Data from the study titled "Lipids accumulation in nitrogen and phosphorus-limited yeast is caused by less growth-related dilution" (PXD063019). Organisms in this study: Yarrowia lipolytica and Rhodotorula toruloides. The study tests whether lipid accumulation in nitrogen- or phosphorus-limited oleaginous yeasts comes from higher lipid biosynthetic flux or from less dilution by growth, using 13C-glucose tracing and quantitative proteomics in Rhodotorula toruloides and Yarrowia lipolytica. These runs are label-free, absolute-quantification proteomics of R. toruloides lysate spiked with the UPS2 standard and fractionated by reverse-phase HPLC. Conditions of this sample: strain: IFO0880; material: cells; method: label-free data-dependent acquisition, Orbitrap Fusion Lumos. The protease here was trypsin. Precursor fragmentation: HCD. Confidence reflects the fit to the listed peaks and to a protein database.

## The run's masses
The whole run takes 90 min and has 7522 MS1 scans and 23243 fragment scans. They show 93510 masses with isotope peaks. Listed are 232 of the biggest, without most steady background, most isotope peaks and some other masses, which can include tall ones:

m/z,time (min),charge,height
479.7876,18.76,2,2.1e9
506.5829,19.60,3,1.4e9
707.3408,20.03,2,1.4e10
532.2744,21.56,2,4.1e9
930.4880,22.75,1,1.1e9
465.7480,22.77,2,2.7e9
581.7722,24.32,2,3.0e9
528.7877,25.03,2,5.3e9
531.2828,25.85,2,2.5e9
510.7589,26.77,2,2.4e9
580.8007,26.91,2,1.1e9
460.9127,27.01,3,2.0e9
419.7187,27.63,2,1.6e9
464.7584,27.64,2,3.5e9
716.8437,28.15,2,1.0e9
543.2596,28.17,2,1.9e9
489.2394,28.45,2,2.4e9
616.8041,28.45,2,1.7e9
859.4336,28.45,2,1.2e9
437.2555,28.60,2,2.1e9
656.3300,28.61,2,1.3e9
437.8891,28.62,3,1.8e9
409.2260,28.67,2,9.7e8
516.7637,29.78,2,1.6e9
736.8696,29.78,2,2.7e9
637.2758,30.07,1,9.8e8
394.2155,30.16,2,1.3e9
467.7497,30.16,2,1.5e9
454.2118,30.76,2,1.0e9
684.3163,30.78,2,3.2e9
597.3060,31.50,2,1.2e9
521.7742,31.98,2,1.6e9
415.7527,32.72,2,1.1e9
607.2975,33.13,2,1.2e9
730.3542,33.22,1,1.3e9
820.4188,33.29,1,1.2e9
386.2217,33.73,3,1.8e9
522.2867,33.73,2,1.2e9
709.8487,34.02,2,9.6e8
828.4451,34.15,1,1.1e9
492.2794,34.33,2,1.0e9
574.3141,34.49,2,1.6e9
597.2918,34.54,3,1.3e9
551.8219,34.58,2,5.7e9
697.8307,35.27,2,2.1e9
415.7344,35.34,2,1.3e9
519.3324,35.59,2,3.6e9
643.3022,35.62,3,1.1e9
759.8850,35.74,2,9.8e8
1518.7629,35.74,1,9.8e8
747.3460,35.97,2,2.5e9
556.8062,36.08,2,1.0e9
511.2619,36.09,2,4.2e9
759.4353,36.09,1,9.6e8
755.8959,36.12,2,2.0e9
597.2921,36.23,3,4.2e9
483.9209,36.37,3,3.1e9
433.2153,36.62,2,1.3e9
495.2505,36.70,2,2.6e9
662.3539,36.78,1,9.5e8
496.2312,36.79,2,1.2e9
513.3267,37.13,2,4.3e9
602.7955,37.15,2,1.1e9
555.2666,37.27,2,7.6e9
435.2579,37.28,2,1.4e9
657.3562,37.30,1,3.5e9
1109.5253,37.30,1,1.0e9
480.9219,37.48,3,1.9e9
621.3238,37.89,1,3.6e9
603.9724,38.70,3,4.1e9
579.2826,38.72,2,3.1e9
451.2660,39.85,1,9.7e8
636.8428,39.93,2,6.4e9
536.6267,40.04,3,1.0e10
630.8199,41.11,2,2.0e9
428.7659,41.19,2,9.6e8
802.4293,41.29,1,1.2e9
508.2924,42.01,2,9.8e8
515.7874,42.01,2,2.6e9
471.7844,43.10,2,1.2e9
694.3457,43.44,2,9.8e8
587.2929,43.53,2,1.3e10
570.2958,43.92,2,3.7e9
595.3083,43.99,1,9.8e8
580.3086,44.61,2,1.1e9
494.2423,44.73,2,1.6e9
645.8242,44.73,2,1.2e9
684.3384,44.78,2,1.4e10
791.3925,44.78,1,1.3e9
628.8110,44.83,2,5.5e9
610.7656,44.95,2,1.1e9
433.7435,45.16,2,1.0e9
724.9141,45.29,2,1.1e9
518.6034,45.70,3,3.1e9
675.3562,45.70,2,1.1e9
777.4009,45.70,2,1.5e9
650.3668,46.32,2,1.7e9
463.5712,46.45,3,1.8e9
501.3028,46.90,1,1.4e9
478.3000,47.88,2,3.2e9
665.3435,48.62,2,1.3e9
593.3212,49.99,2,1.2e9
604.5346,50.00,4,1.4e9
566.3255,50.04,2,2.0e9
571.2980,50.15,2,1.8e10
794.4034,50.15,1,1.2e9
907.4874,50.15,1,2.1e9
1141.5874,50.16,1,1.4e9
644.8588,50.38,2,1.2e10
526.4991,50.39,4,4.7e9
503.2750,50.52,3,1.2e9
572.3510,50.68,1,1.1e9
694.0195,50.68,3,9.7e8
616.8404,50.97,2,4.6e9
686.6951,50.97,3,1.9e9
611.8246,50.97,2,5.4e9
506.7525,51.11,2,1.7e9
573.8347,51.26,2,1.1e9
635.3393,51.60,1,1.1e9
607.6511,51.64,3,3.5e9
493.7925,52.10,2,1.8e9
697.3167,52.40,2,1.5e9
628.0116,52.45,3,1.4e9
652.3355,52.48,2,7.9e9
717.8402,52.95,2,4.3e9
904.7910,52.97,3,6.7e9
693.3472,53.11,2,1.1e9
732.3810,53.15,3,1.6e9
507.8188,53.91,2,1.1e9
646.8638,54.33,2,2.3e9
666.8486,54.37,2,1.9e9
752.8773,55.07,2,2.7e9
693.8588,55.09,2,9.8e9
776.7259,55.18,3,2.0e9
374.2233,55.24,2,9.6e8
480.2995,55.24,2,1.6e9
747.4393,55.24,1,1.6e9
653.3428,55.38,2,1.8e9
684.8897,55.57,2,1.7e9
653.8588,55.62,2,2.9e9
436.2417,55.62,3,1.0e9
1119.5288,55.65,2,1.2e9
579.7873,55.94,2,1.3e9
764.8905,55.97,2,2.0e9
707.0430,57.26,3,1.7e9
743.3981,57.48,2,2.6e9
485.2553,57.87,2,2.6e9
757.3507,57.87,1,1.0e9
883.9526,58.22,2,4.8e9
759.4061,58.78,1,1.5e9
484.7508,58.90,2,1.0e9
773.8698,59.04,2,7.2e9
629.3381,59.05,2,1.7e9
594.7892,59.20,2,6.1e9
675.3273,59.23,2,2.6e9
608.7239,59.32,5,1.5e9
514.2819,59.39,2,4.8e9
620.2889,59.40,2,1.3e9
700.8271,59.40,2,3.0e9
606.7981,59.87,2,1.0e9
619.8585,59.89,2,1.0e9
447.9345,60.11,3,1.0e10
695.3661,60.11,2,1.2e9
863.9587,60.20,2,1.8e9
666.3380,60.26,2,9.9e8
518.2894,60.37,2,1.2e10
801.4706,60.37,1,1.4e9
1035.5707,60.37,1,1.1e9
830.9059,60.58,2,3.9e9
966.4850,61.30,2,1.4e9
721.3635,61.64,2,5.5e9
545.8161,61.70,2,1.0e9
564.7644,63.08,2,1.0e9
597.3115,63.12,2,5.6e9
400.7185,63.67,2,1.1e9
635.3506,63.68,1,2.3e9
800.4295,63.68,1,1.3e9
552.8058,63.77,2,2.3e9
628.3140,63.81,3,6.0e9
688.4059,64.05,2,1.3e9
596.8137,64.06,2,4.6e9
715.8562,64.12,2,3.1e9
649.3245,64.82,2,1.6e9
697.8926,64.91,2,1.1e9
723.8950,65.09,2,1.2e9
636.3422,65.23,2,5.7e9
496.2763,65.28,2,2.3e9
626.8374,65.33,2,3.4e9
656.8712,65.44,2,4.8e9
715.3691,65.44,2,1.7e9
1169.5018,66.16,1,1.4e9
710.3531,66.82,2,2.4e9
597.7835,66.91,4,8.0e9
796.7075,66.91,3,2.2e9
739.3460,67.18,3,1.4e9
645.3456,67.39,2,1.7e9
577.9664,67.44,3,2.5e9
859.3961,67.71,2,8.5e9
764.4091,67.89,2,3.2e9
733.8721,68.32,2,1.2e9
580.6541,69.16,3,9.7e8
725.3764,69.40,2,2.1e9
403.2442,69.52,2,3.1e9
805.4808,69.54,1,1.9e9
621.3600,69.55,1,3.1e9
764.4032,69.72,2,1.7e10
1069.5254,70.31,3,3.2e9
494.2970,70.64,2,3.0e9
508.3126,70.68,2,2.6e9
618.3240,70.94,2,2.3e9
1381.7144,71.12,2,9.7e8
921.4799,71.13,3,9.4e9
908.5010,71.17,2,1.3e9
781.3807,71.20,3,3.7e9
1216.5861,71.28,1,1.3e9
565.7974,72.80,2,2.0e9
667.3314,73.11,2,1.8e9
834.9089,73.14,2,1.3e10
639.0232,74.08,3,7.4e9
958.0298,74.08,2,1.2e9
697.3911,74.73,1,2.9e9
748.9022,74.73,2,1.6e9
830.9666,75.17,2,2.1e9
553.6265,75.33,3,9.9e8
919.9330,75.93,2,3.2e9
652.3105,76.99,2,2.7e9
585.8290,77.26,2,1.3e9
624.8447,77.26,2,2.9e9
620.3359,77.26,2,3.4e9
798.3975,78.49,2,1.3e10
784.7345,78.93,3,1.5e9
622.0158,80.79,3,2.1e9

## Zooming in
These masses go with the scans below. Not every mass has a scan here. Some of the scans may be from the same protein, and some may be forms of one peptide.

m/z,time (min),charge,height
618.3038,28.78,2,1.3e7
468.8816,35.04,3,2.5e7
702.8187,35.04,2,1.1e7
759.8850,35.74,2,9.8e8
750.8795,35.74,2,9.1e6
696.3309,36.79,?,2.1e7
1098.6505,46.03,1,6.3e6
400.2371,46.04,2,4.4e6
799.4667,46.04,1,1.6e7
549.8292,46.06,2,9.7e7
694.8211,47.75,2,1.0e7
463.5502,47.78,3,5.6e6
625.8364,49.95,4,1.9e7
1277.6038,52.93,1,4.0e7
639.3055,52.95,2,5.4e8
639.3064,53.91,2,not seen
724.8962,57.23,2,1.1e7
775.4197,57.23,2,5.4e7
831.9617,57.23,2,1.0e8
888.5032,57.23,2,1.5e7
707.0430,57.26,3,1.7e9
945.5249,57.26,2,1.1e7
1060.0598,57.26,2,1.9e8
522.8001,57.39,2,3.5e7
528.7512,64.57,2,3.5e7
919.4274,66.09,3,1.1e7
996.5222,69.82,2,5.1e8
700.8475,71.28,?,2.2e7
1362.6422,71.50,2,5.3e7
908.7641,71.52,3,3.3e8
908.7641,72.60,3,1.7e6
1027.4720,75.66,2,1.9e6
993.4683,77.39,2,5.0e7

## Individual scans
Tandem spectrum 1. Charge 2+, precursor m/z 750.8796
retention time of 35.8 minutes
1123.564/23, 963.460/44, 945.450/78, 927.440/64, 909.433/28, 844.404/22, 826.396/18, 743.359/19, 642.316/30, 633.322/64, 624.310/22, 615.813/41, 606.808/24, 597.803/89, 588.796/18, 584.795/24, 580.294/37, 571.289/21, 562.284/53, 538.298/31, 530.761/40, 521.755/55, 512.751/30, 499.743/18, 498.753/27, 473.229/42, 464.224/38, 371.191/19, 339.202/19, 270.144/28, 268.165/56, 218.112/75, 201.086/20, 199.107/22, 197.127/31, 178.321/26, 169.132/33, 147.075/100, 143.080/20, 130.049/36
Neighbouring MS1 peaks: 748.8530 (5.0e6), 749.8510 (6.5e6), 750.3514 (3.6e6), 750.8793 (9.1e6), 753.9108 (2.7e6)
Assigned peaks: no assignments
Peptide call: no reliable match

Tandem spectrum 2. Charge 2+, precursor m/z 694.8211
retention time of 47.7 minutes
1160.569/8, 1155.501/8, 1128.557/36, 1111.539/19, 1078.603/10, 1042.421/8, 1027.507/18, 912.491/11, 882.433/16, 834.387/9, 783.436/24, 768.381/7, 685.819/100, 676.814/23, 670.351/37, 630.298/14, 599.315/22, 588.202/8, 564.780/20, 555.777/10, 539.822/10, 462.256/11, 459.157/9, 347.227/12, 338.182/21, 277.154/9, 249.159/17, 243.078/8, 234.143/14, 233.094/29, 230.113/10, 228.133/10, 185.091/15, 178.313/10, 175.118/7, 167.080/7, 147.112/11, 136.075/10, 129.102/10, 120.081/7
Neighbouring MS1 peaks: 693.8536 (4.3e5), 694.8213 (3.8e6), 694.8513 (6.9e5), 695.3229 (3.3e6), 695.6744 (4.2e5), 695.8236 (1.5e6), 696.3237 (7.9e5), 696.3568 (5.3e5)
Assigned peaks: 129.102 y1-H2O, 147.112 y1, 233.094 a2, 234.143 y2, 243.078 b2-H2O, 347.227 y3, 459.157 b4-H2O, 462.256 y4, 555.777 y10-H2O++, 564.780 y10++, 588.202 b5-H2O, 599.315 y5, 630.298 y11++, 670.351 y6, 685.819 p-H2O++, 783.436 y7, 912.491 y8, 1027.507 y9, 1042.421 b9, 1111.539 y10-NH3, 1128.557 y10, 1155.501 b10
Peptide call: EMTDELAHDLSK
P(correct): 0.99
Alternative assignments: none
Protein: glycine dehydrogenase (aminomethyl-transferring) (AAT19DRAFT_10205, A0A2T0A010)

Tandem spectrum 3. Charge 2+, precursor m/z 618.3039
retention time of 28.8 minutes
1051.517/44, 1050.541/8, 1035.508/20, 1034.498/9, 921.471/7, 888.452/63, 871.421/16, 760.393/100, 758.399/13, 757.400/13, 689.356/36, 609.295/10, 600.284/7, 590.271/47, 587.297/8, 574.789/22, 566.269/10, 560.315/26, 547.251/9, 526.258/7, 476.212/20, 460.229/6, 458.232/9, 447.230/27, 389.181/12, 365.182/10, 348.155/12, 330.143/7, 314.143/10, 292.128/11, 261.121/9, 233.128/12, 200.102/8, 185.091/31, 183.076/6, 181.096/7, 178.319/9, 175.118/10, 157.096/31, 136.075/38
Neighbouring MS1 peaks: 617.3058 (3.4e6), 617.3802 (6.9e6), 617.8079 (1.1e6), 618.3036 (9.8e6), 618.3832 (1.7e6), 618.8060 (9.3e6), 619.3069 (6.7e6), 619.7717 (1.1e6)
Assigned peaks: 136.075 immonium Y, 157.096 a2, 175.118 y1, 185.091 b2, 200.102 internal-QA, 233.128 internal-PY-CO, 261.121 internal-PY, 292.128 internal-YQ, 330.143 b3-H2O, 348.155 b3, 389.181 internal-PYQ, 447.230 y4, 476.212 b4, 526.258 y9++, 547.251 b5, 560.315 y5, 566.269 y10-NH3++, 574.789 y10++, 609.295 p-H2O++, 689.356 y6, 760.393 y7, 871.421 y8-NH3, 888.452 y8, 1034.498 y9-NH3, 1051.517 y9
Peptide call: SPYQAEISQGR
P(correct): 0.99
Alternative assignments: none
Protein: glycine dehydrogenase (aminomethyl-transferring) (AAT19DRAFT_10205, A0A2T0A010)

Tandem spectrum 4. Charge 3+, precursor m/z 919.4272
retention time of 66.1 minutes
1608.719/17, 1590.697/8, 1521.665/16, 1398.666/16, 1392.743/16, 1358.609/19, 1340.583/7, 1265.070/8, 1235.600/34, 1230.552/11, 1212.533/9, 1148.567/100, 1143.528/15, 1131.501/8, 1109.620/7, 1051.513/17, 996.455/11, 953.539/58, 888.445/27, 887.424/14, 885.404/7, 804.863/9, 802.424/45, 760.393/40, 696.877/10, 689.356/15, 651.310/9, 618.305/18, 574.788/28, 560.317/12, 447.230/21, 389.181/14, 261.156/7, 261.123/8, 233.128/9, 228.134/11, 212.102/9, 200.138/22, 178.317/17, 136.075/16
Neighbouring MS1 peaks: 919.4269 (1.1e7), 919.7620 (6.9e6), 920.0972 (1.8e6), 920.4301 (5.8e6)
Against scan 3, this peptide measures about 1520.67 Da heavier. The peaks in common include scan 3's y4, y5, y6, y7, y8, y9 and y10++.
Assigned peaks: 136.075 immonium Y, 200.138 a2, 228.134 b2, 233.128 internal-PY-CO, 261.123 internal-PY, 389.181 internal-PYQ, 447.230 y4, 560.317 y5, 574.788 y10++, 618.305 y11++, 689.356 y6, 760.393 y7, 804.863 b13++, 888.445 y8, 996.455 b8, 1051.513 y9, 1143.528 b9, 1148.567 y10, 1212.533 b10-H2O, 1230.552 b10, 1235.600 y11, 1265.070 y21++, 1340.583 b11-H2O, 1358.609 b11, 1398.666 y12, 1521.665 b12, 1590.697 b13-H2O, 1608.719 b13
Peptide call: NILENHGW[Dioxidation]FSQYSPYQAEISQGR
P(correct): 0.80
Alternative assignments: none
Protein: glycine dehydrogenase (aminomethyl-transferring) (AAT19DRAFT_10205, A0A2T0A010), if the peptide is right

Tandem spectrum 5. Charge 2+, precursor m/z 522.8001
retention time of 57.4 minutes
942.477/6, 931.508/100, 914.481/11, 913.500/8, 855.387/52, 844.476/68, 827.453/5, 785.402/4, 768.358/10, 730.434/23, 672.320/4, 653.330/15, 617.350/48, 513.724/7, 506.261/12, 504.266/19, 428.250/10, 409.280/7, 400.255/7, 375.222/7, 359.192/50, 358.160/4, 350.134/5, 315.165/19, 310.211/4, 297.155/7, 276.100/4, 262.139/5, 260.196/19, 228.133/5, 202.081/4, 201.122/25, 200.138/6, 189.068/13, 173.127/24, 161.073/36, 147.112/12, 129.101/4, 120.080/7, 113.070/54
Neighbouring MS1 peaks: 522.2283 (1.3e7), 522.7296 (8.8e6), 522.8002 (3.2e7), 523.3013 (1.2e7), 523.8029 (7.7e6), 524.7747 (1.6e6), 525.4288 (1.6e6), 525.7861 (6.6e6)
Assigned peaks: 129.101 y1-H2O, 147.112 y1, 173.127 a2, 200.138 internal-NL-CO, 201.122 b2, 202.081 internal-SN, 228.133 internal-NL, 260.196 y2, 297.155 b3-H2O, 315.165 b3, 358.160 internal-IED, 375.222 y3, 400.255 a4, 428.250 b4, 504.266 y4, 617.350 y5, 730.434 y6, 785.402 b7, 827.453 y7-NH3, 844.476 y7, 913.500 y8-H2O, 914.481 y8-NH3, 931.508 y8
Peptide call: ISNLIEDIK
P(correct): 0.99
Alternative assignments: none
Protein: SacI homology domain-domain containing protein (FGENESH: predicted gene_7.346, A0A0K3CHX6)
Likely also present: GMSDFFPDK, charge 2, m/z 522.23; its peaks: 189.068 b2, 262.139 y2, 276.100 b3, 359.192 y3, 506.261 y4, 653.330 y5, 768.358 y6, 855.387 y7

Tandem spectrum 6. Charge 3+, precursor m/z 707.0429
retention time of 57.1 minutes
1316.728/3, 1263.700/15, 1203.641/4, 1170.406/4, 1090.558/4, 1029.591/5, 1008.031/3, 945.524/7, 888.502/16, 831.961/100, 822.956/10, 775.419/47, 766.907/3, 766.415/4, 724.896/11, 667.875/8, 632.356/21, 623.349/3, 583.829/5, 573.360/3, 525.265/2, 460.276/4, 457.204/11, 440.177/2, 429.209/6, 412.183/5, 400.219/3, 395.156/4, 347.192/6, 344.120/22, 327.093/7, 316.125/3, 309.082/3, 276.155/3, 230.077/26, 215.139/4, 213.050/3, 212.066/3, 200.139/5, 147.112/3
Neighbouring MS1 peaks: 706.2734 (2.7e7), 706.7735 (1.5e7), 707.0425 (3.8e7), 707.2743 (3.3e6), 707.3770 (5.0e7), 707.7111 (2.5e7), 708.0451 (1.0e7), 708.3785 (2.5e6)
Assigned peaks: 147.112 y1, 212.066 b2-H2O, 213.050 b2-NH3, 215.139 internal-IT, 230.077 b2, 276.155 y2, 316.125 a3, 327.093 b3-NH3, 344.120 b3, 347.192 y3, 400.219 internal-ITNA, 429.209 a4, 440.177 b4-NH3, 457.204 b4, 460.276 y4, 573.360 y5, 583.829 y10++, 623.349 y11-H2O++, 632.356 y11++, 667.875 y12++, 724.896 y13++, 766.415 y14-H2O++, 766.907 y14-NH3++, 775.419 y14++, 822.956 y15-H2O++, 831.961 y15++, 888.502 y16++, 945.524 y17++, 1029.591 y9, 1263.700 y11, 1316.728 y12-H2O
Peptide call: DNNIITNAPHTQQVLLAEK
P(correct): 0.99
Alternative assignments: none
Protein: glycine dehydrogenase (aminomethyl-transferring) (AAT19DRAFT_10205, A0A2T0A010)

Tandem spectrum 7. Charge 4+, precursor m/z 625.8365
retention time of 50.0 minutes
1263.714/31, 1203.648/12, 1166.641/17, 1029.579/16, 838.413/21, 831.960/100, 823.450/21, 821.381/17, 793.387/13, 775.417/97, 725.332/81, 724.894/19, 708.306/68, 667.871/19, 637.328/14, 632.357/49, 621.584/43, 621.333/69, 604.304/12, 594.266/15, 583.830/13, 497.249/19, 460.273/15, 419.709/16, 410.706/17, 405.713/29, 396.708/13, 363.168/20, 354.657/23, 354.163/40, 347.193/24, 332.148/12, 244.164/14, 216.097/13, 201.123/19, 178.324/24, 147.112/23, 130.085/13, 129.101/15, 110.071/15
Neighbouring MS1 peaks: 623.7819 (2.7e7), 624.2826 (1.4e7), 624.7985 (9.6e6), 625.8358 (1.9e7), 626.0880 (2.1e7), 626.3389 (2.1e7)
Compared with scan 6, this peptide measures about 381.21 Da heavier. Recurring here: that scan's y9, y10++, y11, y11++, y12++, y13++, y14++ and y15++. Moved by the same mass: scan 6's b3 to 725.332 (b6 here), b4 to 838.413 (b7 here).
Assigned peaks: 110.071 immonium H, 129.101 y1-H2O, 130.085 y1-NH3, 147.112 y1, 216.097 internal-TN, 347.193 y3, 354.163 b6-H2O++, 354.657 b6-NH3++, 363.168 b6++, 410.706 b7-H2O++, 419.709 b7++, 460.273 y4, 497.249 b4, 583.830 y10++, 594.266 b5-NH3, 621.333 p-H2O++++, 621.584 p-NH3++++, 632.357 y11++, 667.871 y12++, 708.306 b6-NH3, 724.894 y13++, 725.332 b6, 775.417 y14++, 821.381 b7-NH3, 823.450 y15-NH3++, 831.960 y15++, 838.413 b7, 1029.579 y9, 1166.641 y10, 1263.714 y11
Peptide call: QPRDNNIITNAPHTQQVLLAEK
P(correct): 0.99
Alternative assignments: none
Protein: glycine dehydrogenase (aminomethyl-transferring) (AAT19DRAFT_10205, A0A2T0A010)

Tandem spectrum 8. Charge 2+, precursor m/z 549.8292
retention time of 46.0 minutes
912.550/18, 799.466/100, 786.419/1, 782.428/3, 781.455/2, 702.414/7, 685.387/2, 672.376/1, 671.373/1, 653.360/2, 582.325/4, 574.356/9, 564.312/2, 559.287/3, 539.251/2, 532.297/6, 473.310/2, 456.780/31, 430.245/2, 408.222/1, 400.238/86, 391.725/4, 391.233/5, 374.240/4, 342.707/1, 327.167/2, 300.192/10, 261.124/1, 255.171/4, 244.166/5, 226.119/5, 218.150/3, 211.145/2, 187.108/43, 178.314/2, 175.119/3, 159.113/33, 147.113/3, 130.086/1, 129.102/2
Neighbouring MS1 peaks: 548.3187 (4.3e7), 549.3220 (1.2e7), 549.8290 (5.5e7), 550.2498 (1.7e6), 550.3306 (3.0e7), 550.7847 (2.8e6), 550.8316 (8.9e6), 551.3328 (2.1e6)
Assigned peaks: 129.102 y1-H2O, 130.086 y1-NH3, 147.113 y1, 159.113 a2, 187.108 b2, 211.145 internal-LP, 218.150 y2, 226.119 internal-PQ, 300.192 b3, 327.167 internal-PQT, 342.707 y7-H2O++, 374.240 y4, 391.233 y8-H2O++, 391.725 y8-NH3++, 400.238 y8++, 456.780 y9++, 473.310 y5, 574.356 y6, 582.325 internal-PQTVGV, 685.387 y7-NH3, 702.414 y7, 781.455 y8-H2O, 799.466 y8, 912.550 y9
Peptide call: SVLPQTVGVAK
P(correct): 0.99
Alternative assignments: none
Protein: glycine dehydrogenase (aminomethyl-transferring) (AAT19DRAFT_10205, A0A2T0A010)

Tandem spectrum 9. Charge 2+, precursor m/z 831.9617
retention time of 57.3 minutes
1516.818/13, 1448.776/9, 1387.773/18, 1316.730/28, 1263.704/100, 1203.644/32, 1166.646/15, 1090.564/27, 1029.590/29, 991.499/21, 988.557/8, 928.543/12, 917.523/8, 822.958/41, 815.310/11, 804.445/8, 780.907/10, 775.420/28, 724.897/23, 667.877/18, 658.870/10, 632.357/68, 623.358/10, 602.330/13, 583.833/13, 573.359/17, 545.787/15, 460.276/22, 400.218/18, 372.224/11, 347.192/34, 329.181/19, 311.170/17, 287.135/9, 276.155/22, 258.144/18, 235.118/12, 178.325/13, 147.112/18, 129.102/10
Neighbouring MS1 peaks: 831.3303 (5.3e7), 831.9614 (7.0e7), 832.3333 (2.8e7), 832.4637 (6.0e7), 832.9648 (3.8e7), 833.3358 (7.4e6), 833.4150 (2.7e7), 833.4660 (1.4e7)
Against scan 6, this peptide measures about 456.20 Da lighter. The peaks in common include that scan's y5, y9, y10++, y11, y11++, y12++, y13++ and y14++.
Assigned peaks: 129.102 y1-H2O, 147.112 y1, 235.118 internal-PH, 258.144 y2-H2O, 276.155 y2, 287.135 internal-TNA, 311.170 b3-H2O, 329.181 b3, 347.192 y3, 372.224 a4, 400.218 b4, 460.276 y4, 545.787 b10++, 573.359 y5, 583.833 y10++, 602.330 b11++, 623.358 y11-H2O++, 632.357 y11++, 658.870 b12++, 667.877 y12++, 724.897 y13++, 775.420 y14++, 822.958 p-H2O++, 928.543 y8, 991.499 b9, 1029.590 y9, 1090.564 b10, 1166.646 y10, 1203.644 b11, 1263.704 y11, 1316.730 b12, 1387.773 b13, 1448.776 y13, 1516.818 b14
Peptide call: ITNAPHTQQVLLAEK
P(correct): 0.99
Alternative assignments: none
Protein: glycine dehydrogenase (aminomethyl-transferring) (AAT19DRAFT_10205, A0A2T0A010)

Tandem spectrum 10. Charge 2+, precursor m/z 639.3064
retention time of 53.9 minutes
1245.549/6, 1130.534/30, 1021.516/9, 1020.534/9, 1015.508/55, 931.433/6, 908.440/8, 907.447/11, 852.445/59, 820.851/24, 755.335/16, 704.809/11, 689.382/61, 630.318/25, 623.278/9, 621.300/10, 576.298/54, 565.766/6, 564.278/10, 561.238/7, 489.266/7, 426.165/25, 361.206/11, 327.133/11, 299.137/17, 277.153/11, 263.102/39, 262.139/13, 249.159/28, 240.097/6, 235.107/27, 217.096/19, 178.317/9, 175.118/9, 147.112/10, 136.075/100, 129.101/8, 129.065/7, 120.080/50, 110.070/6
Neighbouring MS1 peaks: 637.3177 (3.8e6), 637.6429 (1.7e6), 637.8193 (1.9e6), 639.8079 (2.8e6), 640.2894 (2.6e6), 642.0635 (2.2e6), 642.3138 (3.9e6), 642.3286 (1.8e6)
Assigned peaks: 120.080 immonium F, 129.101 y1-H2O, 136.075 immonium Y, 147.112 y1, 235.107 a2, 249.159 internal-YI-CO, 262.139 y2, 263.102 b2, 277.153 internal-YI, 299.137 internal-YY-CO, 327.133 internal-YY, 361.206 y3, 426.165 b3, 489.266 y4, 565.766 y9++, 576.298 y5, 689.382 y6, 852.445 y7, 1015.508 y8, 1130.534 y9
Peptide call: FDYYISQVDK
P(correct): 0.99
Alternative assignments: none
Protein: Protein YOP1 (AAT19DRAFT_14603, A0A2T0A8B6)

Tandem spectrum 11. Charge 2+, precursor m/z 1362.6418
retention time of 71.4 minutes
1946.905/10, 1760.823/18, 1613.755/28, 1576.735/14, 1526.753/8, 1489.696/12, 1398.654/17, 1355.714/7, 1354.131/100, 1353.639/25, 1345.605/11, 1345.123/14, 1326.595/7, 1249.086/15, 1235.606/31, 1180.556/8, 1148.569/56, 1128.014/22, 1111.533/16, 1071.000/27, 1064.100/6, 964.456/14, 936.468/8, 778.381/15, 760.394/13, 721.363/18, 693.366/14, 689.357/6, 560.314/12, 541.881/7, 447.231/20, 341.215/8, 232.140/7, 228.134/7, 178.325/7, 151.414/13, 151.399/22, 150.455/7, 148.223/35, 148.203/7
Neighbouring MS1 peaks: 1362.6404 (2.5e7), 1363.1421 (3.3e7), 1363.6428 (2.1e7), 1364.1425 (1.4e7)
Compared with scan 3, the neutral mass is about 1488.68 Da heavier. Shared peaks include scan 3's y4, y5, y6 and y7.
Assigned peaks: 228.134 b2, 232.140 y2, 341.215 b3, 447.231 y4, 560.314 y5, 689.357 y6, 693.366 a6, 721.363 b6, 760.394 y7, 778.381 b7, 936.468 a8, 964.456 b8, 1071.000 y18++, 1111.533 b9, 1128.014 y19++, 1148.569 y10, 1180.556 b10-H2O, 1235.606 y11, 1249.086 y21++, 1353.639 p-H2O++, 1354.131 p-NH3++, 1398.654 y12, 1489.696 b12, 1576.735 b13, 1613.755 y14, 1760.823 y15, 1946.905 y16
Peptide call: NILENHGWFSQYSPYQAEISQGR
P(correct): 0.99
Alternative assignments: none
Protein: glycine dehydrogenase (aminomethyl-transferring) (AAT19DRAFT_10205, A0A2T0A010)

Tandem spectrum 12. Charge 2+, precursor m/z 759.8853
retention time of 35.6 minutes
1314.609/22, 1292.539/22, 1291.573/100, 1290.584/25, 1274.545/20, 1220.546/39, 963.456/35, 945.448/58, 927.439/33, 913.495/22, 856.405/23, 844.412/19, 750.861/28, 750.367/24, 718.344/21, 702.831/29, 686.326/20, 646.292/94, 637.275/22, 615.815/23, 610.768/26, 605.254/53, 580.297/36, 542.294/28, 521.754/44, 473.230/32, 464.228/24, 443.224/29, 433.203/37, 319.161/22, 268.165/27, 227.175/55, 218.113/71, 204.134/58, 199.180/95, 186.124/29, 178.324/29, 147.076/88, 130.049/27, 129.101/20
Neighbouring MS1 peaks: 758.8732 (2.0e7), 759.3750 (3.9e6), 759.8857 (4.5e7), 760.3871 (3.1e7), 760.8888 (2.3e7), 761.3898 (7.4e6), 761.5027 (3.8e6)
Assigned peaks: 130.049 y1-NH3, 147.076 y1, 218.113 y2, 844.412 b9-H2O, 945.448 b10-H2O, 963.456 b10
Peptide call: TPATSTTTTTPVAAAQ
P(correct): 0.60
Alternative assignments: none
Protein: Protein YOP1 (AAT19DRAFT_14603, A0A2T0A8B6), if the peptide is right

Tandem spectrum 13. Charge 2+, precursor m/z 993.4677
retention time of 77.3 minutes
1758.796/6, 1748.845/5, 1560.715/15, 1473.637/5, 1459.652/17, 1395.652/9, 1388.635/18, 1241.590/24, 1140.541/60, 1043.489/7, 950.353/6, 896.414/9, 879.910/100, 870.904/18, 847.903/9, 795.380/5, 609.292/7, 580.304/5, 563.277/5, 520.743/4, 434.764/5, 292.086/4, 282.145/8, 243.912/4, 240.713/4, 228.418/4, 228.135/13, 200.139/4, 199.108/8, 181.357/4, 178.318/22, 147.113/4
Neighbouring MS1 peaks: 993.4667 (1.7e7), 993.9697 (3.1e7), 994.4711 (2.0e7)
Assigned peaks: 147.113 y1, 199.108 internal-PT, 200.139 a2, 228.135 b2, 580.304 b6-H2O, 609.292 y5, 795.380 y6, 870.904 y15-H2O++, 879.910 y15++, 896.414 y7, 1043.489 y8, 1140.541 y9, 1241.590 y10, 1388.635 y11, 1459.652 y12, 1560.715 y13, 1758.796 y15
Peptide call: LNPTTAM[Oxidation]TPFTWDEFAK
P(correct): 0.99
Alternative assignments: none
Protein: glycine dehydrogenase (aminomethyl-transferring) (AAT19DRAFT_10205, A0A2T0A010)

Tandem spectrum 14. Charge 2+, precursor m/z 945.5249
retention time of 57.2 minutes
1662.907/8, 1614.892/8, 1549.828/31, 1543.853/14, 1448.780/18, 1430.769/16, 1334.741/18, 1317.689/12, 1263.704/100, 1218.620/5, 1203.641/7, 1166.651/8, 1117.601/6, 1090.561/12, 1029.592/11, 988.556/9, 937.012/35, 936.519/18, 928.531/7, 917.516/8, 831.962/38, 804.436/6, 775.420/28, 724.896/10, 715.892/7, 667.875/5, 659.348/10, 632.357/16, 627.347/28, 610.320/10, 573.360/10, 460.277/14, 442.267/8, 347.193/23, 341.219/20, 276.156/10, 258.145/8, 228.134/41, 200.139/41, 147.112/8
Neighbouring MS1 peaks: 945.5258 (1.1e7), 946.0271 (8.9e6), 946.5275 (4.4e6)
Compared with scan 9, the neutral mass is about 227.13 Da heavier. The peaks in common include scan 9's y9, y10, y11, y11++, y12++, y13, y13++ and y14++. Shifted by that mass, divided by the ion's charge: scan 9's b4 to 627.347 (b6 here), b9 to 1218.620 (b11 here), b10 to 1317.689 (b12 here), b10++ to 659.348 (b12++ here), b11 to 1430.769 (b13 here).
Assigned peaks: 147.112 y1, 200.139 a2, 228.134 b2, 258.145 y2-H2O, 276.156 y2, 341.219 b3, 347.193 y3, 442.267 b4, 460.277 y4, 573.360 y5, 610.320 b6-NH3, 627.347 b6, 632.357 y11++, 659.348 b12++, 667.875 y12++, 715.892 b13++, 724.896 y13++, 775.420 y14++, 831.962 y15++, 936.519 p-H2O++, 937.012 p-NH3++, 1029.592 y9, 1090.561 b10, 1166.651 y10, 1218.620 b11, 1263.704 y11, 1317.689 b12, 1334.741 y12, 1430.769 b13, 1448.780 y13, 1543.853 b14, 1549.828 y14, 1614.892 b15, 1662.907 y15
Peptide call: NIITNAPHTQQVLLAEK
P(correct): 0.99
Alternative assignments: none
Protein: glycine dehydrogenase (aminomethyl-transferring) (AAT19DRAFT_10205, A0A2T0A010)

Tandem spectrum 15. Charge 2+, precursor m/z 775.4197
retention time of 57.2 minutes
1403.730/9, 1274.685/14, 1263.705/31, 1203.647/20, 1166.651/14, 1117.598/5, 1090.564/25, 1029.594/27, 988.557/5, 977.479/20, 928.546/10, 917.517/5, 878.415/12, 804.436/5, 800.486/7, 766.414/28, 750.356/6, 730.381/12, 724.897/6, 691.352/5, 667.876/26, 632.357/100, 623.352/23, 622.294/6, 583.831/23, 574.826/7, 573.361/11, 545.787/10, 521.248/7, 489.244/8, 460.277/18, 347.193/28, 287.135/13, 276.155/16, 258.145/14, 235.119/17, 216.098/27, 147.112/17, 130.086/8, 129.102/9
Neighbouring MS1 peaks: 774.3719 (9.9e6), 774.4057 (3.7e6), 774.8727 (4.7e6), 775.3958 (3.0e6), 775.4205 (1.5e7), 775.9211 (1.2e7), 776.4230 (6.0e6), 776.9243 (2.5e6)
Against scan 9, the neutral mass is about 113.08 Da lighter. The two peak together, so the shorter may have broken off the longer in the ion source. Recurring here: scan 9's y8, y9, y10, y10++, y11, y11++, y12++ and y13++. Shifted by that mass, divided by the ion's charge: scan 9's b3 to 216.098 (b2 here), b4 to 287.135 (b3 here), b9 to 878.415 (b8 here), b10 to 977.479 (b9 here), b10++ to 489.244 (b9++ here).
Assigned peaks: 129.102 y1-H2O, 130.086 y1-NH3, 147.112 y1, 216.098 b2, 235.119 internal-PH, 258.145 y2-H2O, 276.155 y2, 287.135 b3, 347.193 y3, 460.277 y4, 489.244 b9++, 521.248 b5, 545.787 b10++, 573.361 y5, 574.826 y10-H2O++, 583.831 y10++, 622.294 b6, 623.352 y11-H2O++, 632.357 y11++, 667.876 y12++, 691.352 internal-PHTQQV, 724.897 y13++, 750.356 b7, 766.414 p-H2O++, 800.486 y7, 878.415 b8, 928.546 y8, 977.479 b9, 1029.594 y9, 1090.564 b10, 1166.651 y10, 1203.647 b11, 1263.705 y11, 1274.685 b12, 1403.730 b13
Peptide call: TNAPHTQQVLLAEK
P(correct): 0.99
Alternative assignments: none
Protein: glycine dehydrogenase (aminomethyl-transferring) (AAT19DRAFT_10205, A0A2T0A010)

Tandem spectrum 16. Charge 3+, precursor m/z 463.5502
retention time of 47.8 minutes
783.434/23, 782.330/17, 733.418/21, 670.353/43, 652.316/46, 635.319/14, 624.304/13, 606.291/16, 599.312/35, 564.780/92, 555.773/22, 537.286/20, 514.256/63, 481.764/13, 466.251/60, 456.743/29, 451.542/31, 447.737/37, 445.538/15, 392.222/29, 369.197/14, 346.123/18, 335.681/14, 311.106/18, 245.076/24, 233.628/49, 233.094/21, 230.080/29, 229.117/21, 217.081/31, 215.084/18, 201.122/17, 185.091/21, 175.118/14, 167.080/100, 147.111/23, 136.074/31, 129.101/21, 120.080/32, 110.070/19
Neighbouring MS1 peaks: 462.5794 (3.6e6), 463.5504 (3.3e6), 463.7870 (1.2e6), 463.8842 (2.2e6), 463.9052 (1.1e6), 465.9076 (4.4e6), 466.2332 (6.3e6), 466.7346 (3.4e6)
Same neutral mass as scan 2, at another charge and at about the same time. The peaks in common include scan 2's y1, y5, y6, y7 and y10++.
Assigned peaks: 110.070 immonium H, 129.101 y1-H2O, 147.111 y1, 233.094 a2, 335.681 y6++, 346.123 internal-TDE, 392.222 y7++, 447.737 y8-H2O++, 456.743 y8++, 514.256 y9++, 555.773 y10-H2O++, 564.780 y10++, 599.312 y5, 670.353 y6, 783.434 y7
Peptide call: EMTDELAHDLSK
P(correct): 0.99
Alternative assignments: none
Protein: glycine dehydrogenase (aminomethyl-transferring) (AAT19DRAFT_10205, A0A2T0A010)
Likely also present: YM[Oxidation]ITVIDAPGHR, charge 3, m/z 463.57; its peaks: 175.118 y1, 311.106 b2, 369.197 y3, 466.251 y4, 537.286 y5, 624.304 b5, 652.316 y6

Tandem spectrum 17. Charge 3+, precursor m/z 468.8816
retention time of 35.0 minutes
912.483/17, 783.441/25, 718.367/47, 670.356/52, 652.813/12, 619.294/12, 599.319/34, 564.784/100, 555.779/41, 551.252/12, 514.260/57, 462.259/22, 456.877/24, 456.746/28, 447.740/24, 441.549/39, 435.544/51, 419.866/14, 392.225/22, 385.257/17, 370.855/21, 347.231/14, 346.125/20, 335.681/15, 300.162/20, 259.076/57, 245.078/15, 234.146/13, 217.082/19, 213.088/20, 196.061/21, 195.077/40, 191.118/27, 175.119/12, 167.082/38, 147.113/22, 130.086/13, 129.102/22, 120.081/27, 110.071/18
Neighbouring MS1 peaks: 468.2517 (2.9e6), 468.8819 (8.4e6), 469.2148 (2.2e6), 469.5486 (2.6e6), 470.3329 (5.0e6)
Relative to scan 16, this peptide measures about 15.99 Da heavier. Recurring here: scan 16's y5, y6, y6++, y7, y7++, y8++, y9++ and y10++.
Assigned peaks: 110.071 immonium H, 129.102 y1-H2O, 130.086 y1-NH3, 147.113 y1, 213.088 b2-CH4SO, 217.082 internal-TD, 234.146 y2, 245.078 internal-DE, 259.076 b2-H2O, 300.162 y5++, 335.681 y6++, 346.125 internal-TDE, 347.231 y3, 392.225 y7++, 447.740 y8-H2O++, 456.746 y8++, 462.259 y4, 514.260 y9++, 555.779 y10-H2O++, 564.784 y10++, 599.319 y5, 670.356 y6, 783.441 y7, 912.483 y8
Peptide call: EM[Oxidation]TDELAHDLSK
P(correct): 0.99
Alternative assignments: none
Protein: glycine dehydrogenase (aminomethyl-transferring) (AAT19DRAFT_10205, A0A2T0A010)

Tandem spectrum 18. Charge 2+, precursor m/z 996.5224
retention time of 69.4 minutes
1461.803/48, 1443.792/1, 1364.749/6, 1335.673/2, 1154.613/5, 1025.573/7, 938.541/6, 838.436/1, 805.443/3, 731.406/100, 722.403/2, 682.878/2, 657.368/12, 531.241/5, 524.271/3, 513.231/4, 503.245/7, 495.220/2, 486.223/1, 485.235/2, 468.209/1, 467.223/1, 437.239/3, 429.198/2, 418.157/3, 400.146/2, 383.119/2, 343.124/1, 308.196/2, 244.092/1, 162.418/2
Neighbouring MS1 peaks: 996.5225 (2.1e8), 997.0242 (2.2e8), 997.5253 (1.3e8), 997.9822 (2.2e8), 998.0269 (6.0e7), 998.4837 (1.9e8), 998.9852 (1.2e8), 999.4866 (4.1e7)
Assigned peaks: 244.092 internal-GEG, 308.196 internal-IPP, 343.124 b4-H2O, 400.146 b5-H2O, 418.157 b5, 437.239 internal-PPIE, 503.245 a6, 513.231 b6-H2O, 524.271 internal-PPIES, 531.241 b6, 657.368 y6, 682.878 y13++, 722.403 y14-H2O++, 731.406 y14++, 838.436 b9, 938.541 y9, 1025.573 y10, 1154.613 y11, 1335.673 b14, 1364.749 y13, 1443.792 y14-H2O, 1461.803 y14
Peptide call: SSGEGIPPIESPAIPSNLAR
P(correct): 0.90
Alternative assignments: none
Protein: glycine dehydrogenase (aminomethyl-transferring) (AAT19DRAFT_10205, A0A2T0A010)

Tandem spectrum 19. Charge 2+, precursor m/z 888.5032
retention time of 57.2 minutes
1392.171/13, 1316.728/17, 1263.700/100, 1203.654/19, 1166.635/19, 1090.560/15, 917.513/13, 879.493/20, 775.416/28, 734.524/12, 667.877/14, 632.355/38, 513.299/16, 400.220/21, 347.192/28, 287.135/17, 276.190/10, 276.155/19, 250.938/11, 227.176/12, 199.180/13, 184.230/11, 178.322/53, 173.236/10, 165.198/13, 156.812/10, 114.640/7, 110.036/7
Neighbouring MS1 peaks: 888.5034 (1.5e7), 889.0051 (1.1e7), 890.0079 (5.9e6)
Relative to scan 9, this peptide measures about 113.08 Da heavier. The two peak together, so the shorter may have broken off the longer in the ion source. Recurring here: scan 9's y2, y3, y10, y11, y11++, y12++ and y14++. Moved by the same mass: that scan's b4 to 513.299 (b5 here), b10 to 1203.654 (b11 here), b11 to 1316.728 (b12 here).
Assigned peaks: 199.180 a2, 227.176 b2, 276.155 y2, 287.135 internal-TNA, 347.192 y3, 400.220 internal-ITNA, 513.299 b5, 632.355 y11++, 667.877 y12++, 775.416 y14++, 879.493 p-H2O++, 1166.635 y10, 1203.654 b11, 1263.700 y11, 1316.728 b12
Peptide call: IITNAPHTQQVLLAEK
P(correct): 0.99
Alternative assignments: none
Protein: glycine dehydrogenase (aminomethyl-transferring) (AAT19DRAFT_10205, A0A2T0A010)

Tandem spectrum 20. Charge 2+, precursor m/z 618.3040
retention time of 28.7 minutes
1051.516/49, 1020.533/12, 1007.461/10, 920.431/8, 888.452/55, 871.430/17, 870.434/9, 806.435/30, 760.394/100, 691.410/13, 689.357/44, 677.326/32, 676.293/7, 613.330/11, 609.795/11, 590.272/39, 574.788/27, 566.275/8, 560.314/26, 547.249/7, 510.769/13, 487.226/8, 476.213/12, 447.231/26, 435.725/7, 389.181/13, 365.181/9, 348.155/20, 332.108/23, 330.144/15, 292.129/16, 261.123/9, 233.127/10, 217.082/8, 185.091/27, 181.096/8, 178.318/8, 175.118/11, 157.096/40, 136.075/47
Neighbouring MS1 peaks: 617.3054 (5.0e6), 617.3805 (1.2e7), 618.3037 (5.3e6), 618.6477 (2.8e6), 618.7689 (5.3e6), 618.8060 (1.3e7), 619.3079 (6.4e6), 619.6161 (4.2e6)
The same precursor as scan 3 and at about the same time. Recurring here: that scan's y1, y4, y5, y6, y7, y8, y9 and y10++.
Assigned peaks: 136.075 immonium Y, 157.096 a2, 175.118 y1, 185.091 b2, 233.127 internal-PY-CO, 261.123 internal-PY, 292.129 internal-YQ, 330.144 b3-H2O, 348.155 b3, 389.181 internal-PYQ, 435.725 y8-H2O++, 447.231 y4, 476.213 b4, 547.249 b5, 560.314 y5, 566.275 y10-NH3++, 574.788 y10++, 609.795 p-NH3++, 676.293 b6, 689.357 y6, 760.394 y7, 870.434 y8-H2O, 871.430 y8-NH3, 888.452 y8, 1051.516 y9
Peptide call: SPYQAEISQGR
P(correct): 0.99
Alternative assignments: none
Protein: glycine dehydrogenase (aminomethyl-transferring) (AAT19DRAFT_10205, A0A2T0A010)

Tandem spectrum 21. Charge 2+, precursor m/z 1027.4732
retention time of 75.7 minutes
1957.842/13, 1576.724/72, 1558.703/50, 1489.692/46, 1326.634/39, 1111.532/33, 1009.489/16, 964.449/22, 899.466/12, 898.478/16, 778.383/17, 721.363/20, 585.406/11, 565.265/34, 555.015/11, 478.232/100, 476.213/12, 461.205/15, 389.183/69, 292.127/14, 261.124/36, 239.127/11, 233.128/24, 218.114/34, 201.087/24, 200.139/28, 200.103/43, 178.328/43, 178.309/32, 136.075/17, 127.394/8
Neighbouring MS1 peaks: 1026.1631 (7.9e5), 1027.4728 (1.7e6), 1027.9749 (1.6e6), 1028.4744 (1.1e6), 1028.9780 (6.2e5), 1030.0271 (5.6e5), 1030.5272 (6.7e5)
Against scan 11, this peptide measures about 670.34 Da lighter. Shared peaks include scan 11's b6, b7, b9, b12 and b13. Shifted by that mass: that scan's y10 to 478.232 (y4 here), y11 to 565.265 (y5 here).
Assigned peaks: 136.075 immonium Y, 200.103 y2-H2O, 200.139 a2, 201.087 y2-NH3, 218.114 y2, 233.128 internal-PY-CO, 261.124 internal-PY, 389.183 internal-PYQ, 461.205 y4-NH3, 476.213 internal-QYSP, 478.232 y4, 565.265 y5, 721.363 b6, 778.383 b7, 1111.532 b9, 1326.634 b11, 1489.692 b12, 1558.703 b13-H2O, 1576.724 b13
Peptide call: NILENHGWFSQYSPYQA
P(correct): 0.99
Alternative assignments: none
Protein: glycine dehydrogenase (aminomethyl-transferring) (AAT19DRAFT_10205, A0A2T0A010)

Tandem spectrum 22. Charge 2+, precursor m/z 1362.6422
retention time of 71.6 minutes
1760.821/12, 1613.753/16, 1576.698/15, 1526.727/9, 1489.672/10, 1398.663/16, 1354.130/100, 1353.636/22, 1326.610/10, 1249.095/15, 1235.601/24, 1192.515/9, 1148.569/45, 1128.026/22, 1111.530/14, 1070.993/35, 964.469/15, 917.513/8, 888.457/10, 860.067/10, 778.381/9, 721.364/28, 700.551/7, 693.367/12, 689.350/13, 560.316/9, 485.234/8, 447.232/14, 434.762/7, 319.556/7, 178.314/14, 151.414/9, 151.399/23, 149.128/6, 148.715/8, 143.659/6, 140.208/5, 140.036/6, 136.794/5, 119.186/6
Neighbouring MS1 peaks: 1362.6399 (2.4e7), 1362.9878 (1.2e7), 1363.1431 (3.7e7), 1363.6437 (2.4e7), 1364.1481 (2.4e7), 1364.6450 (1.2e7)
The same precursor as scan 11 and at about the same time. The peaks in common include that scan's y10, y11, y12, y14, y15, y18++, y19++ and y21++.
Assigned peaks: 447.232 y4, 560.316 y5, 689.350 y6, 693.367 a6, 721.364 b6, 778.381 b7, 888.457 y8, 964.469 b8, 1070.993 y18++, 1111.530 b9, 1128.026 y19++, 1148.569 y10, 1192.515 y20++, 1235.601 y11, 1249.095 y21++, 1326.610 b11, 1353.636 p-H2O++, 1354.130 p-NH3++, 1398.663 y12, 1489.672 b12, 1526.727 y13, 1576.698 b13, 1613.753 y14, 1760.821 y15
Peptide call: NILENHGWFSQYSPYQAEISQGR
P(correct): 0.99
Alternative assignments: none
Protein: glycine dehydrogenase (aminomethyl-transferring) (AAT19DRAFT_10205, A0A2T0A010)

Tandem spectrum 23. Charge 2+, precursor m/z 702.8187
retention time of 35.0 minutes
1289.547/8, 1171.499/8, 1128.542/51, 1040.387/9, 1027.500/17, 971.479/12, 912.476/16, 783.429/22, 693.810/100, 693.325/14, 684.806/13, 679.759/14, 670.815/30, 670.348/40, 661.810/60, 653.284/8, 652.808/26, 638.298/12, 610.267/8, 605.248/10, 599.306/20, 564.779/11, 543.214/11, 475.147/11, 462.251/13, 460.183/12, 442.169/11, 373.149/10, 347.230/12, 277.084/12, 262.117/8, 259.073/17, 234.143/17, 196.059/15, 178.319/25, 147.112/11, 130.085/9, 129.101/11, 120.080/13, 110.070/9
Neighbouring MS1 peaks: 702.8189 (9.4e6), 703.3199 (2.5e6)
Same neutral mass as scan 17, in a different charge state and at about the same time. Shared peaks include that scan's y2, y3, y4, y5, y6, y7, y8 and y10++.
Assigned peaks: 110.070 immonium H, 129.101 y1-H2O, 130.085 y1-NH3, 147.112 y1, 234.143 y2, 259.073 b2-H2O, 277.084 b2, 347.230 y3, 462.251 y4, 475.147 b4-H2O, 564.779 y10++, 599.306 y5, 638.298 y11++, 670.348 y6, 670.815 p-CH4SO++, 693.810 p-H2O++, 783.429 y7, 912.476 y8, 1027.500 y9, 1040.387 b9-H2O, 1128.542 y10, 1171.499 b10
Peptide call: EM[Oxidation]TDELAHDLSK
P(correct): 0.99
Alternative assignments: none
Protein: glycine dehydrogenase (aminomethyl-transferring) (AAT19DRAFT_10205, A0A2T0A010)

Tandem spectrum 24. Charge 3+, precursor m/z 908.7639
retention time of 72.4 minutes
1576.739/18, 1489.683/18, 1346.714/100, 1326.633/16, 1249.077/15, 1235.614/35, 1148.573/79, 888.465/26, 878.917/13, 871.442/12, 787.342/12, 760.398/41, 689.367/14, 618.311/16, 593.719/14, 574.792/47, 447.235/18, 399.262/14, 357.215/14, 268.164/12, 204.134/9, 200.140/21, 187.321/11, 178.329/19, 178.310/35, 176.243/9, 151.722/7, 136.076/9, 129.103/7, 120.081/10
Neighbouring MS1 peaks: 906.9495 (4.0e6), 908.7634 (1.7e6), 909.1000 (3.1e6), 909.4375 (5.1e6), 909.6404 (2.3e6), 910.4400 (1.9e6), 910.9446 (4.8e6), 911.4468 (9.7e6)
The same neutral mass as scan 22, at another charge. The peaks in common include that scan's b11, b12, y4, y8, y10, y11 and y21++.
Assigned peaks: 120.081 immonium F, 136.076 immonium Y, 200.140 a2, 447.235 y4, 574.792 y10++, 618.311 y11++, 689.367 y6, 760.398 y7, 871.442 y8-NH3, 888.465 y8, 1148.573 y10, 1235.614 y11, 1249.077 y21++, 1326.633 b11, 1489.683 b12, 1576.739 b13
Peptide call: NILENHGWFSQYSPYQAEISQGR
P(correct): 0.90
Alternative assignments: none
Protein: glycine dehydrogenase (aminomethyl-transferring) (AAT19DRAFT_10205, A0A2T0A010)

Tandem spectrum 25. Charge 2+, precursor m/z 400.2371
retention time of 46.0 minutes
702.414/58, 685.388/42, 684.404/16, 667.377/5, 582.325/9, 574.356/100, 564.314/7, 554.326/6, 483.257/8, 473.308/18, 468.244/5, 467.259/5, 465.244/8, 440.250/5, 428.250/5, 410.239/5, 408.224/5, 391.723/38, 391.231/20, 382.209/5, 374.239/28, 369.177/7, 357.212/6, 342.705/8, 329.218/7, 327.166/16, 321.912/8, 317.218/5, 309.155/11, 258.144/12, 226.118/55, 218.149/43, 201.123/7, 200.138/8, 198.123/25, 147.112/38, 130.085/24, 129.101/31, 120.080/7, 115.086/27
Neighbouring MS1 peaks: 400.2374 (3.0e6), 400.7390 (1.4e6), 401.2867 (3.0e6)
Against scan 8, this peptide measures about 299.18 Da lighter. The two peak together, so the shorter may have broken off the longer in the ion source. Shared peaks include that scan's y1, y2, y4, y5, y6 and y7.
Assigned peaks: 129.101 y1-H2O, 130.085 y1-NH3, 147.112 y1, 198.123 a2, 200.138 y2-H2O, 201.123 y2-NH3, 218.149 y2, 226.118 b2, 258.144 internal-TVG, 309.155 b3-H2O, 317.218 y3, 327.166 b3, 342.705 y7-H2O++, 357.212 y4-NH3, 374.239 y4, 391.231 p-H2O++, 391.723 p-NH3++, 408.224 b4-H2O, 465.244 b5-H2O, 473.308 y5, 483.257 b5, 554.326 a6, 564.314 b6-H2O, 574.356 y6, 582.325 b6, 684.404 y7-H2O, 685.388 y7-NH3, 702.414 y7
Peptide call: PQTVGVAK
P(correct): 0.99
Alternative assignments: none
Protein: glycine dehydrogenase (aminomethyl-transferring) (AAT19DRAFT_10205, A0A2T0A010)

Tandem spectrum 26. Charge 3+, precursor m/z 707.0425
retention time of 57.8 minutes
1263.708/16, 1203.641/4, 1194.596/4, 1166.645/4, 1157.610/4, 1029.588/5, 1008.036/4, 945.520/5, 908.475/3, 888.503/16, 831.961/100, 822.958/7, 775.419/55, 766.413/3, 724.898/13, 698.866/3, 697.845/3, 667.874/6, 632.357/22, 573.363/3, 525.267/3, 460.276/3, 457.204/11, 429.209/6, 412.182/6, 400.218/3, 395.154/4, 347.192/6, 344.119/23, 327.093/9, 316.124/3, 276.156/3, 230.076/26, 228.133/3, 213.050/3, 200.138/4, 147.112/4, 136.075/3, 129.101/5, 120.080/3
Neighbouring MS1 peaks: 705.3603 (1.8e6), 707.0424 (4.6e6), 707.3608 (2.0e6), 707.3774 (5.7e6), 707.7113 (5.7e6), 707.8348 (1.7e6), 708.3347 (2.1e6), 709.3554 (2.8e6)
The same precursor as scan 6. Recurring here: scan 6's y11, y11++, y12++, y13++, y14++, y15++, y16++ and y17++.
Assigned peaks: 129.101 y1-H2O, 147.112 y1, 200.138 internal-NI-CO, 213.050 b2-NH3, 228.133 internal-NI, 230.076 b2, 276.156 y2, 316.124 a3, 327.093 b3-NH3, 344.119 b3, 347.192 y3, 400.218 internal-ITNA, 429.209 a4, 457.204 b4, 460.276 y4, 573.363 y5, 632.357 y11++, 667.874 y12++, 724.898 y13++, 766.413 y14-H2O++, 775.419 y14++, 822.958 y15-H2O++, 831.961 y15++, 888.503 y16++, 945.520 y17++, 1029.588 y9, 1166.645 y10, 1263.708 y11
Peptide call: DNNIITNAPHTQQVLLAEK
P(correct): 0.99
Alternative assignments: none
Protein: glycine dehydrogenase (aminomethyl-transferring) (AAT19DRAFT_10205, A0A2T0A010)

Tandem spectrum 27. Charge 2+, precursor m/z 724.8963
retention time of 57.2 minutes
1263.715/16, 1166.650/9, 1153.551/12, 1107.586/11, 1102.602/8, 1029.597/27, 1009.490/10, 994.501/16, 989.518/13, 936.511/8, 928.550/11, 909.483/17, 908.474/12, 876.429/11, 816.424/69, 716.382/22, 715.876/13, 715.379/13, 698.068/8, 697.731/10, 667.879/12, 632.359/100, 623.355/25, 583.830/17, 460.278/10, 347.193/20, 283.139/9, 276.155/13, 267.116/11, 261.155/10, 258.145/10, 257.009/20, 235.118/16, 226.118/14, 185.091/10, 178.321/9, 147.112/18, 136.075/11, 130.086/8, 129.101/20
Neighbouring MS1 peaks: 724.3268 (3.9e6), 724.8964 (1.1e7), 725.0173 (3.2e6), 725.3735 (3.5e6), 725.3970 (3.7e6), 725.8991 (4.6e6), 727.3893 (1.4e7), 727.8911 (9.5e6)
Relative to scan 15, the neutral mass is about 101.05 Da lighter. The two peak together, so the shorter may have broken off the longer in the ion source. Shared peaks include scan 15's y4, y8, y9, y10, y10++, y11, y11++ and y12++. Moved by the same mass: scan 15's b9 to 876.429 (b8 here), b10 to 989.518 (b9 here), b11 to 1102.602 (b10 here).
Assigned peaks: 129.101 y1-H2O, 130.086 y1-NH3, 147.112 y1, 235.118 internal-PH, 258.145 y2-H2O, 276.155 y2, 283.139 b3, 347.193 y3, 460.278 y4, 583.830 y10++, 623.355 y11-H2O++, 632.359 y11++, 667.879 y12++, 716.382 p-NH3++, 876.429 b8, 928.550 y8, 989.518 b9, 1029.597 y9, 1102.602 b10, 1166.650 y10, 1263.715 y11
Peptide call: NAPHTQQVLLAEK
P(correct): 0.99
Alternative assignments: none
Protein: glycine dehydrogenase (aminomethyl-transferring) (AAT19DRAFT_10205, A0A2T0A010)

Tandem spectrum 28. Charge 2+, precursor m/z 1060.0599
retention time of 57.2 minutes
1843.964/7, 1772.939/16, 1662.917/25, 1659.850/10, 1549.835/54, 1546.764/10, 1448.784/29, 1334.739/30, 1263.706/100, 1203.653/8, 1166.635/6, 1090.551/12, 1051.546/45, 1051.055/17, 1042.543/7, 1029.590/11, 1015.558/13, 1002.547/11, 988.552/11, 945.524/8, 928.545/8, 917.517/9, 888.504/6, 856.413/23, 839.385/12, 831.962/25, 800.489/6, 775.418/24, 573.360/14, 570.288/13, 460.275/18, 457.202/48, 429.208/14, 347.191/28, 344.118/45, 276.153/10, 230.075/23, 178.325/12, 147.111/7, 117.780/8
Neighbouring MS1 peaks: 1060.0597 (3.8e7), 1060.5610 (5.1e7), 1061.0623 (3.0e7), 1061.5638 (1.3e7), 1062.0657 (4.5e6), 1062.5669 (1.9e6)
The same neutral mass as scan 26, at another charge. The peaks in common include scan 26's y4, y5, y9, y11, y14++, y15++, y16++ and y17++.
Assigned peaks: 147.111 y1, 230.075 b2, 276.153 y2, 344.118 b3, 347.191 y3, 429.208 a4, 457.202 b4, 460.275 y4, 570.288 b5, 573.360 y5, 775.418 y14++, 800.489 y7, 831.962 y15++, 839.385 b8-NH3, 856.413 b8, 888.504 y16++, 928.545 y8, 945.524 y17++, 1002.547 y18++, 1029.590 y9, 1051.055 p-H2O++, 1051.546 p-NH3++, 1263.706 y11, 1334.739 y12, 1448.784 y13, 1546.764 b14, 1549.835 y14, 1659.850 b15, 1662.917 y15, 1772.939 b16, 1843.964 b17
Peptide call: DNNIITNAPHTQQVLLAEK
P(correct): 0.99
Alternative assignments: none
Protein: glycine dehydrogenase (aminomethyl-transferring) (AAT19DRAFT_10205, A0A2T0A010)

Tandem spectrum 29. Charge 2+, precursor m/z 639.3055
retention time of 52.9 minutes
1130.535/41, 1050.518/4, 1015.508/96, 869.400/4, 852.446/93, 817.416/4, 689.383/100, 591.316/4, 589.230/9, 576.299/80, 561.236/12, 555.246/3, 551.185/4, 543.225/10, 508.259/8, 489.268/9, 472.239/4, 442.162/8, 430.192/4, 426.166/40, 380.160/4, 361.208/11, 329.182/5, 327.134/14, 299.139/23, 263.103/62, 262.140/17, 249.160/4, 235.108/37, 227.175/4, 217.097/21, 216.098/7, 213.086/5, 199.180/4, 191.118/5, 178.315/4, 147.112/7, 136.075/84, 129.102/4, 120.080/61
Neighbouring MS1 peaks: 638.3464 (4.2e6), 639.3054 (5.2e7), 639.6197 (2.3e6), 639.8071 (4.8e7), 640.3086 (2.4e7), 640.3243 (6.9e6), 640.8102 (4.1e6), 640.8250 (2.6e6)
Same precursor as scan 10. Recurring here: that scan's y2, y3, y4, y5, y6, y7, y8 and y9.
Assigned peaks: 120.080 immonium F, 129.102 y1-H2O, 136.075 immonium Y, 147.112 y1, 216.098 internal-SQ, 235.108 a2, 262.140 y2, 263.103 b2, 299.139 internal-YY-CO, 327.134 internal-YY, 329.182 internal-ISQ, 361.208 y3, 426.166 b3, 430.192 internal-SQVD, 442.162 internal-DYY, 472.239 y4-NH3, 489.268 y4, 508.259 y8++, 555.246 internal-DYYI, 561.236 a4, 576.299 y5, 589.230 b4, 689.383 y6, 852.446 y7, 1015.508 y8, 1130.535 y9
Peptide call: FDYYISQVDK
P(correct): 0.99
Alternative assignments: none
Protein: Protein YOP1 (AAT19DRAFT_14603, A0A2T0A8B6)

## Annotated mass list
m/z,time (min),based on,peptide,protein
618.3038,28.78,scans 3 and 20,SPYQAEISQGR,glycine dehydrogenase (aminomethyl-transferring) (A0A2T0A010)
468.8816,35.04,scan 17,EM[Oxidation]TDELAHDLSK,glycine dehydrogenase (aminomethyl-transferring) (A0A2T0A010)
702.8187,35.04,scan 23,EM[Oxidation]TDELAHDLSK,glycine dehydrogenase (aminomethyl-transferring) (A0A2T0A010)
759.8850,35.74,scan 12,TPATSTTTTTPVAAAQ (uncertain),"Protein YOP1 (A0A2T0A8B6), if the peptide is right"
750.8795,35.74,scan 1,unassigned,-
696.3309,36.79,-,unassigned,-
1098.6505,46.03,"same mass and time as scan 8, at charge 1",SVLPQTVGVAK,glycine dehydrogenase (aminomethyl-transferring) (A0A2T0A010)
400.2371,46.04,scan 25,PQTVGVAK,glycine dehydrogenase (aminomethyl-transferring) (A0A2T0A010)
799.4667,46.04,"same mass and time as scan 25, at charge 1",PQTVGVAK,glycine dehydrogenase (aminomethyl-transferring) (A0A2T0A010)
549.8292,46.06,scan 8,SVLPQTVGVAK,glycine dehydrogenase (aminomethyl-transferring) (A0A2T0A010)
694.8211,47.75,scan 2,EMTDELAHDLSK,glycine dehydrogenase (aminomethyl-transferring) (A0A2T0A010)
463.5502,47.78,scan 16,EMTDELAHDLSK,glycine dehydrogenase (aminomethyl-transferring) (A0A2T0A010)
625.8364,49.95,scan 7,QPRDNNIITNAPHTQQVLLAEK,glycine dehydrogenase (aminomethyl-transferring) (A0A2T0A010)
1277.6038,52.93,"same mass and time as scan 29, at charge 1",FDYYISQVDK,Protein YOP1 (A0A2T0A8B6)
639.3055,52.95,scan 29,FDYYISQVDK,Protein YOP1 (A0A2T0A8B6)
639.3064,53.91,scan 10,FDYYISQVDK,Protein YOP1 (A0A2T0A8B6)
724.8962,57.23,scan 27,NAPHTQQVLLAEK,glycine dehydrogenase (aminomethyl-transferring) (A0A2T0A010)
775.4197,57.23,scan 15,TNAPHTQQVLLAEK,glycine dehydrogenase (aminomethyl-transferring) (A0A2T0A010)
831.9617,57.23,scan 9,ITNAPHTQQVLLAEK,glycine dehydrogenase (aminomethyl-transferring) (A0A2T0A010)
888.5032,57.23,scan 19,IITNAPHTQQVLLAEK,glycine dehydrogenase (aminomethyl-transferring) (A0A2T0A010)
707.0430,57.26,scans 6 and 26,DNNIITNAPHTQQVLLAEK,glycine dehydrogenase (aminomethyl-transferring) (A0A2T0A010)
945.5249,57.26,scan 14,NIITNAPHTQQVLLAEK,glycine dehydrogenase (aminomethyl-transferring) (A0A2T0A010)
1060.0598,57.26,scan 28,DNNIITNAPHTQQVLLAEK,glycine dehydrogenase (aminomethyl-transferring) (A0A2T0A010)
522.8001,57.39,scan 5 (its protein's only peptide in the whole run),ISNLIEDIK,SacI homology domain-domain containing protein (A0A0K3CHX6) (rests on one peptide)
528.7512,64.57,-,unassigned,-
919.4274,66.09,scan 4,NILENHGW[Dioxidation]FSQYSPYQAEISQGR (uncertain),"glycine dehydrogenase (aminomethyl-transferring) (A0A2T0A010), if the peptide is right"
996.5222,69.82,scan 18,SSGEGIPPIESPAIPSNLAR,glycine dehydrogenase (aminomethyl-transferring) (A0A2T0A010)
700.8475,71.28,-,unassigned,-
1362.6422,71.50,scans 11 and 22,NILENHGWFSQYSPYQAEISQGR,glycine dehydrogenase (aminomethyl-transferring) (A0A2T0A010)
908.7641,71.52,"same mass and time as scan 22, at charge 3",NILENHGWFSQYSPYQAEISQGR,glycine dehydrogenase (aminomethyl-transferring) (A0A2T0A010)
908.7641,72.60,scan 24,NILENHGWFSQYSPYQAEISQGR,glycine dehydrogenase (aminomethyl-transferring) (A0A2T0A010)
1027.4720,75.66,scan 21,NILENHGWFSQYSPYQA,glycine dehydrogenase (aminomethyl-transferring) (A0A2T0A010)
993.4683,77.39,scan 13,LNPTTAM[Oxidation]TPFTWDEFAK,glycine dehydrogenase (aminomethyl-transferring) (A0A2T0A010)

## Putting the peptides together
- Scans 2, 3, 6, 7, 8, 9, 11, 13, 14, 15, 16, 17, 18, 19, 20, 21, 22, 23, 24, 25, 26, 27 and 28: 15 peptides of glycine dehydrogenase (aminomethyl-transferring) (AAT19DRAFT_10205, A0A2T0A010). These scans cover residues 157-179, 233-243, 548-567, 614-630, 645-656 and 987-1008 of its 1061 residues. Scan 4 may belong here too.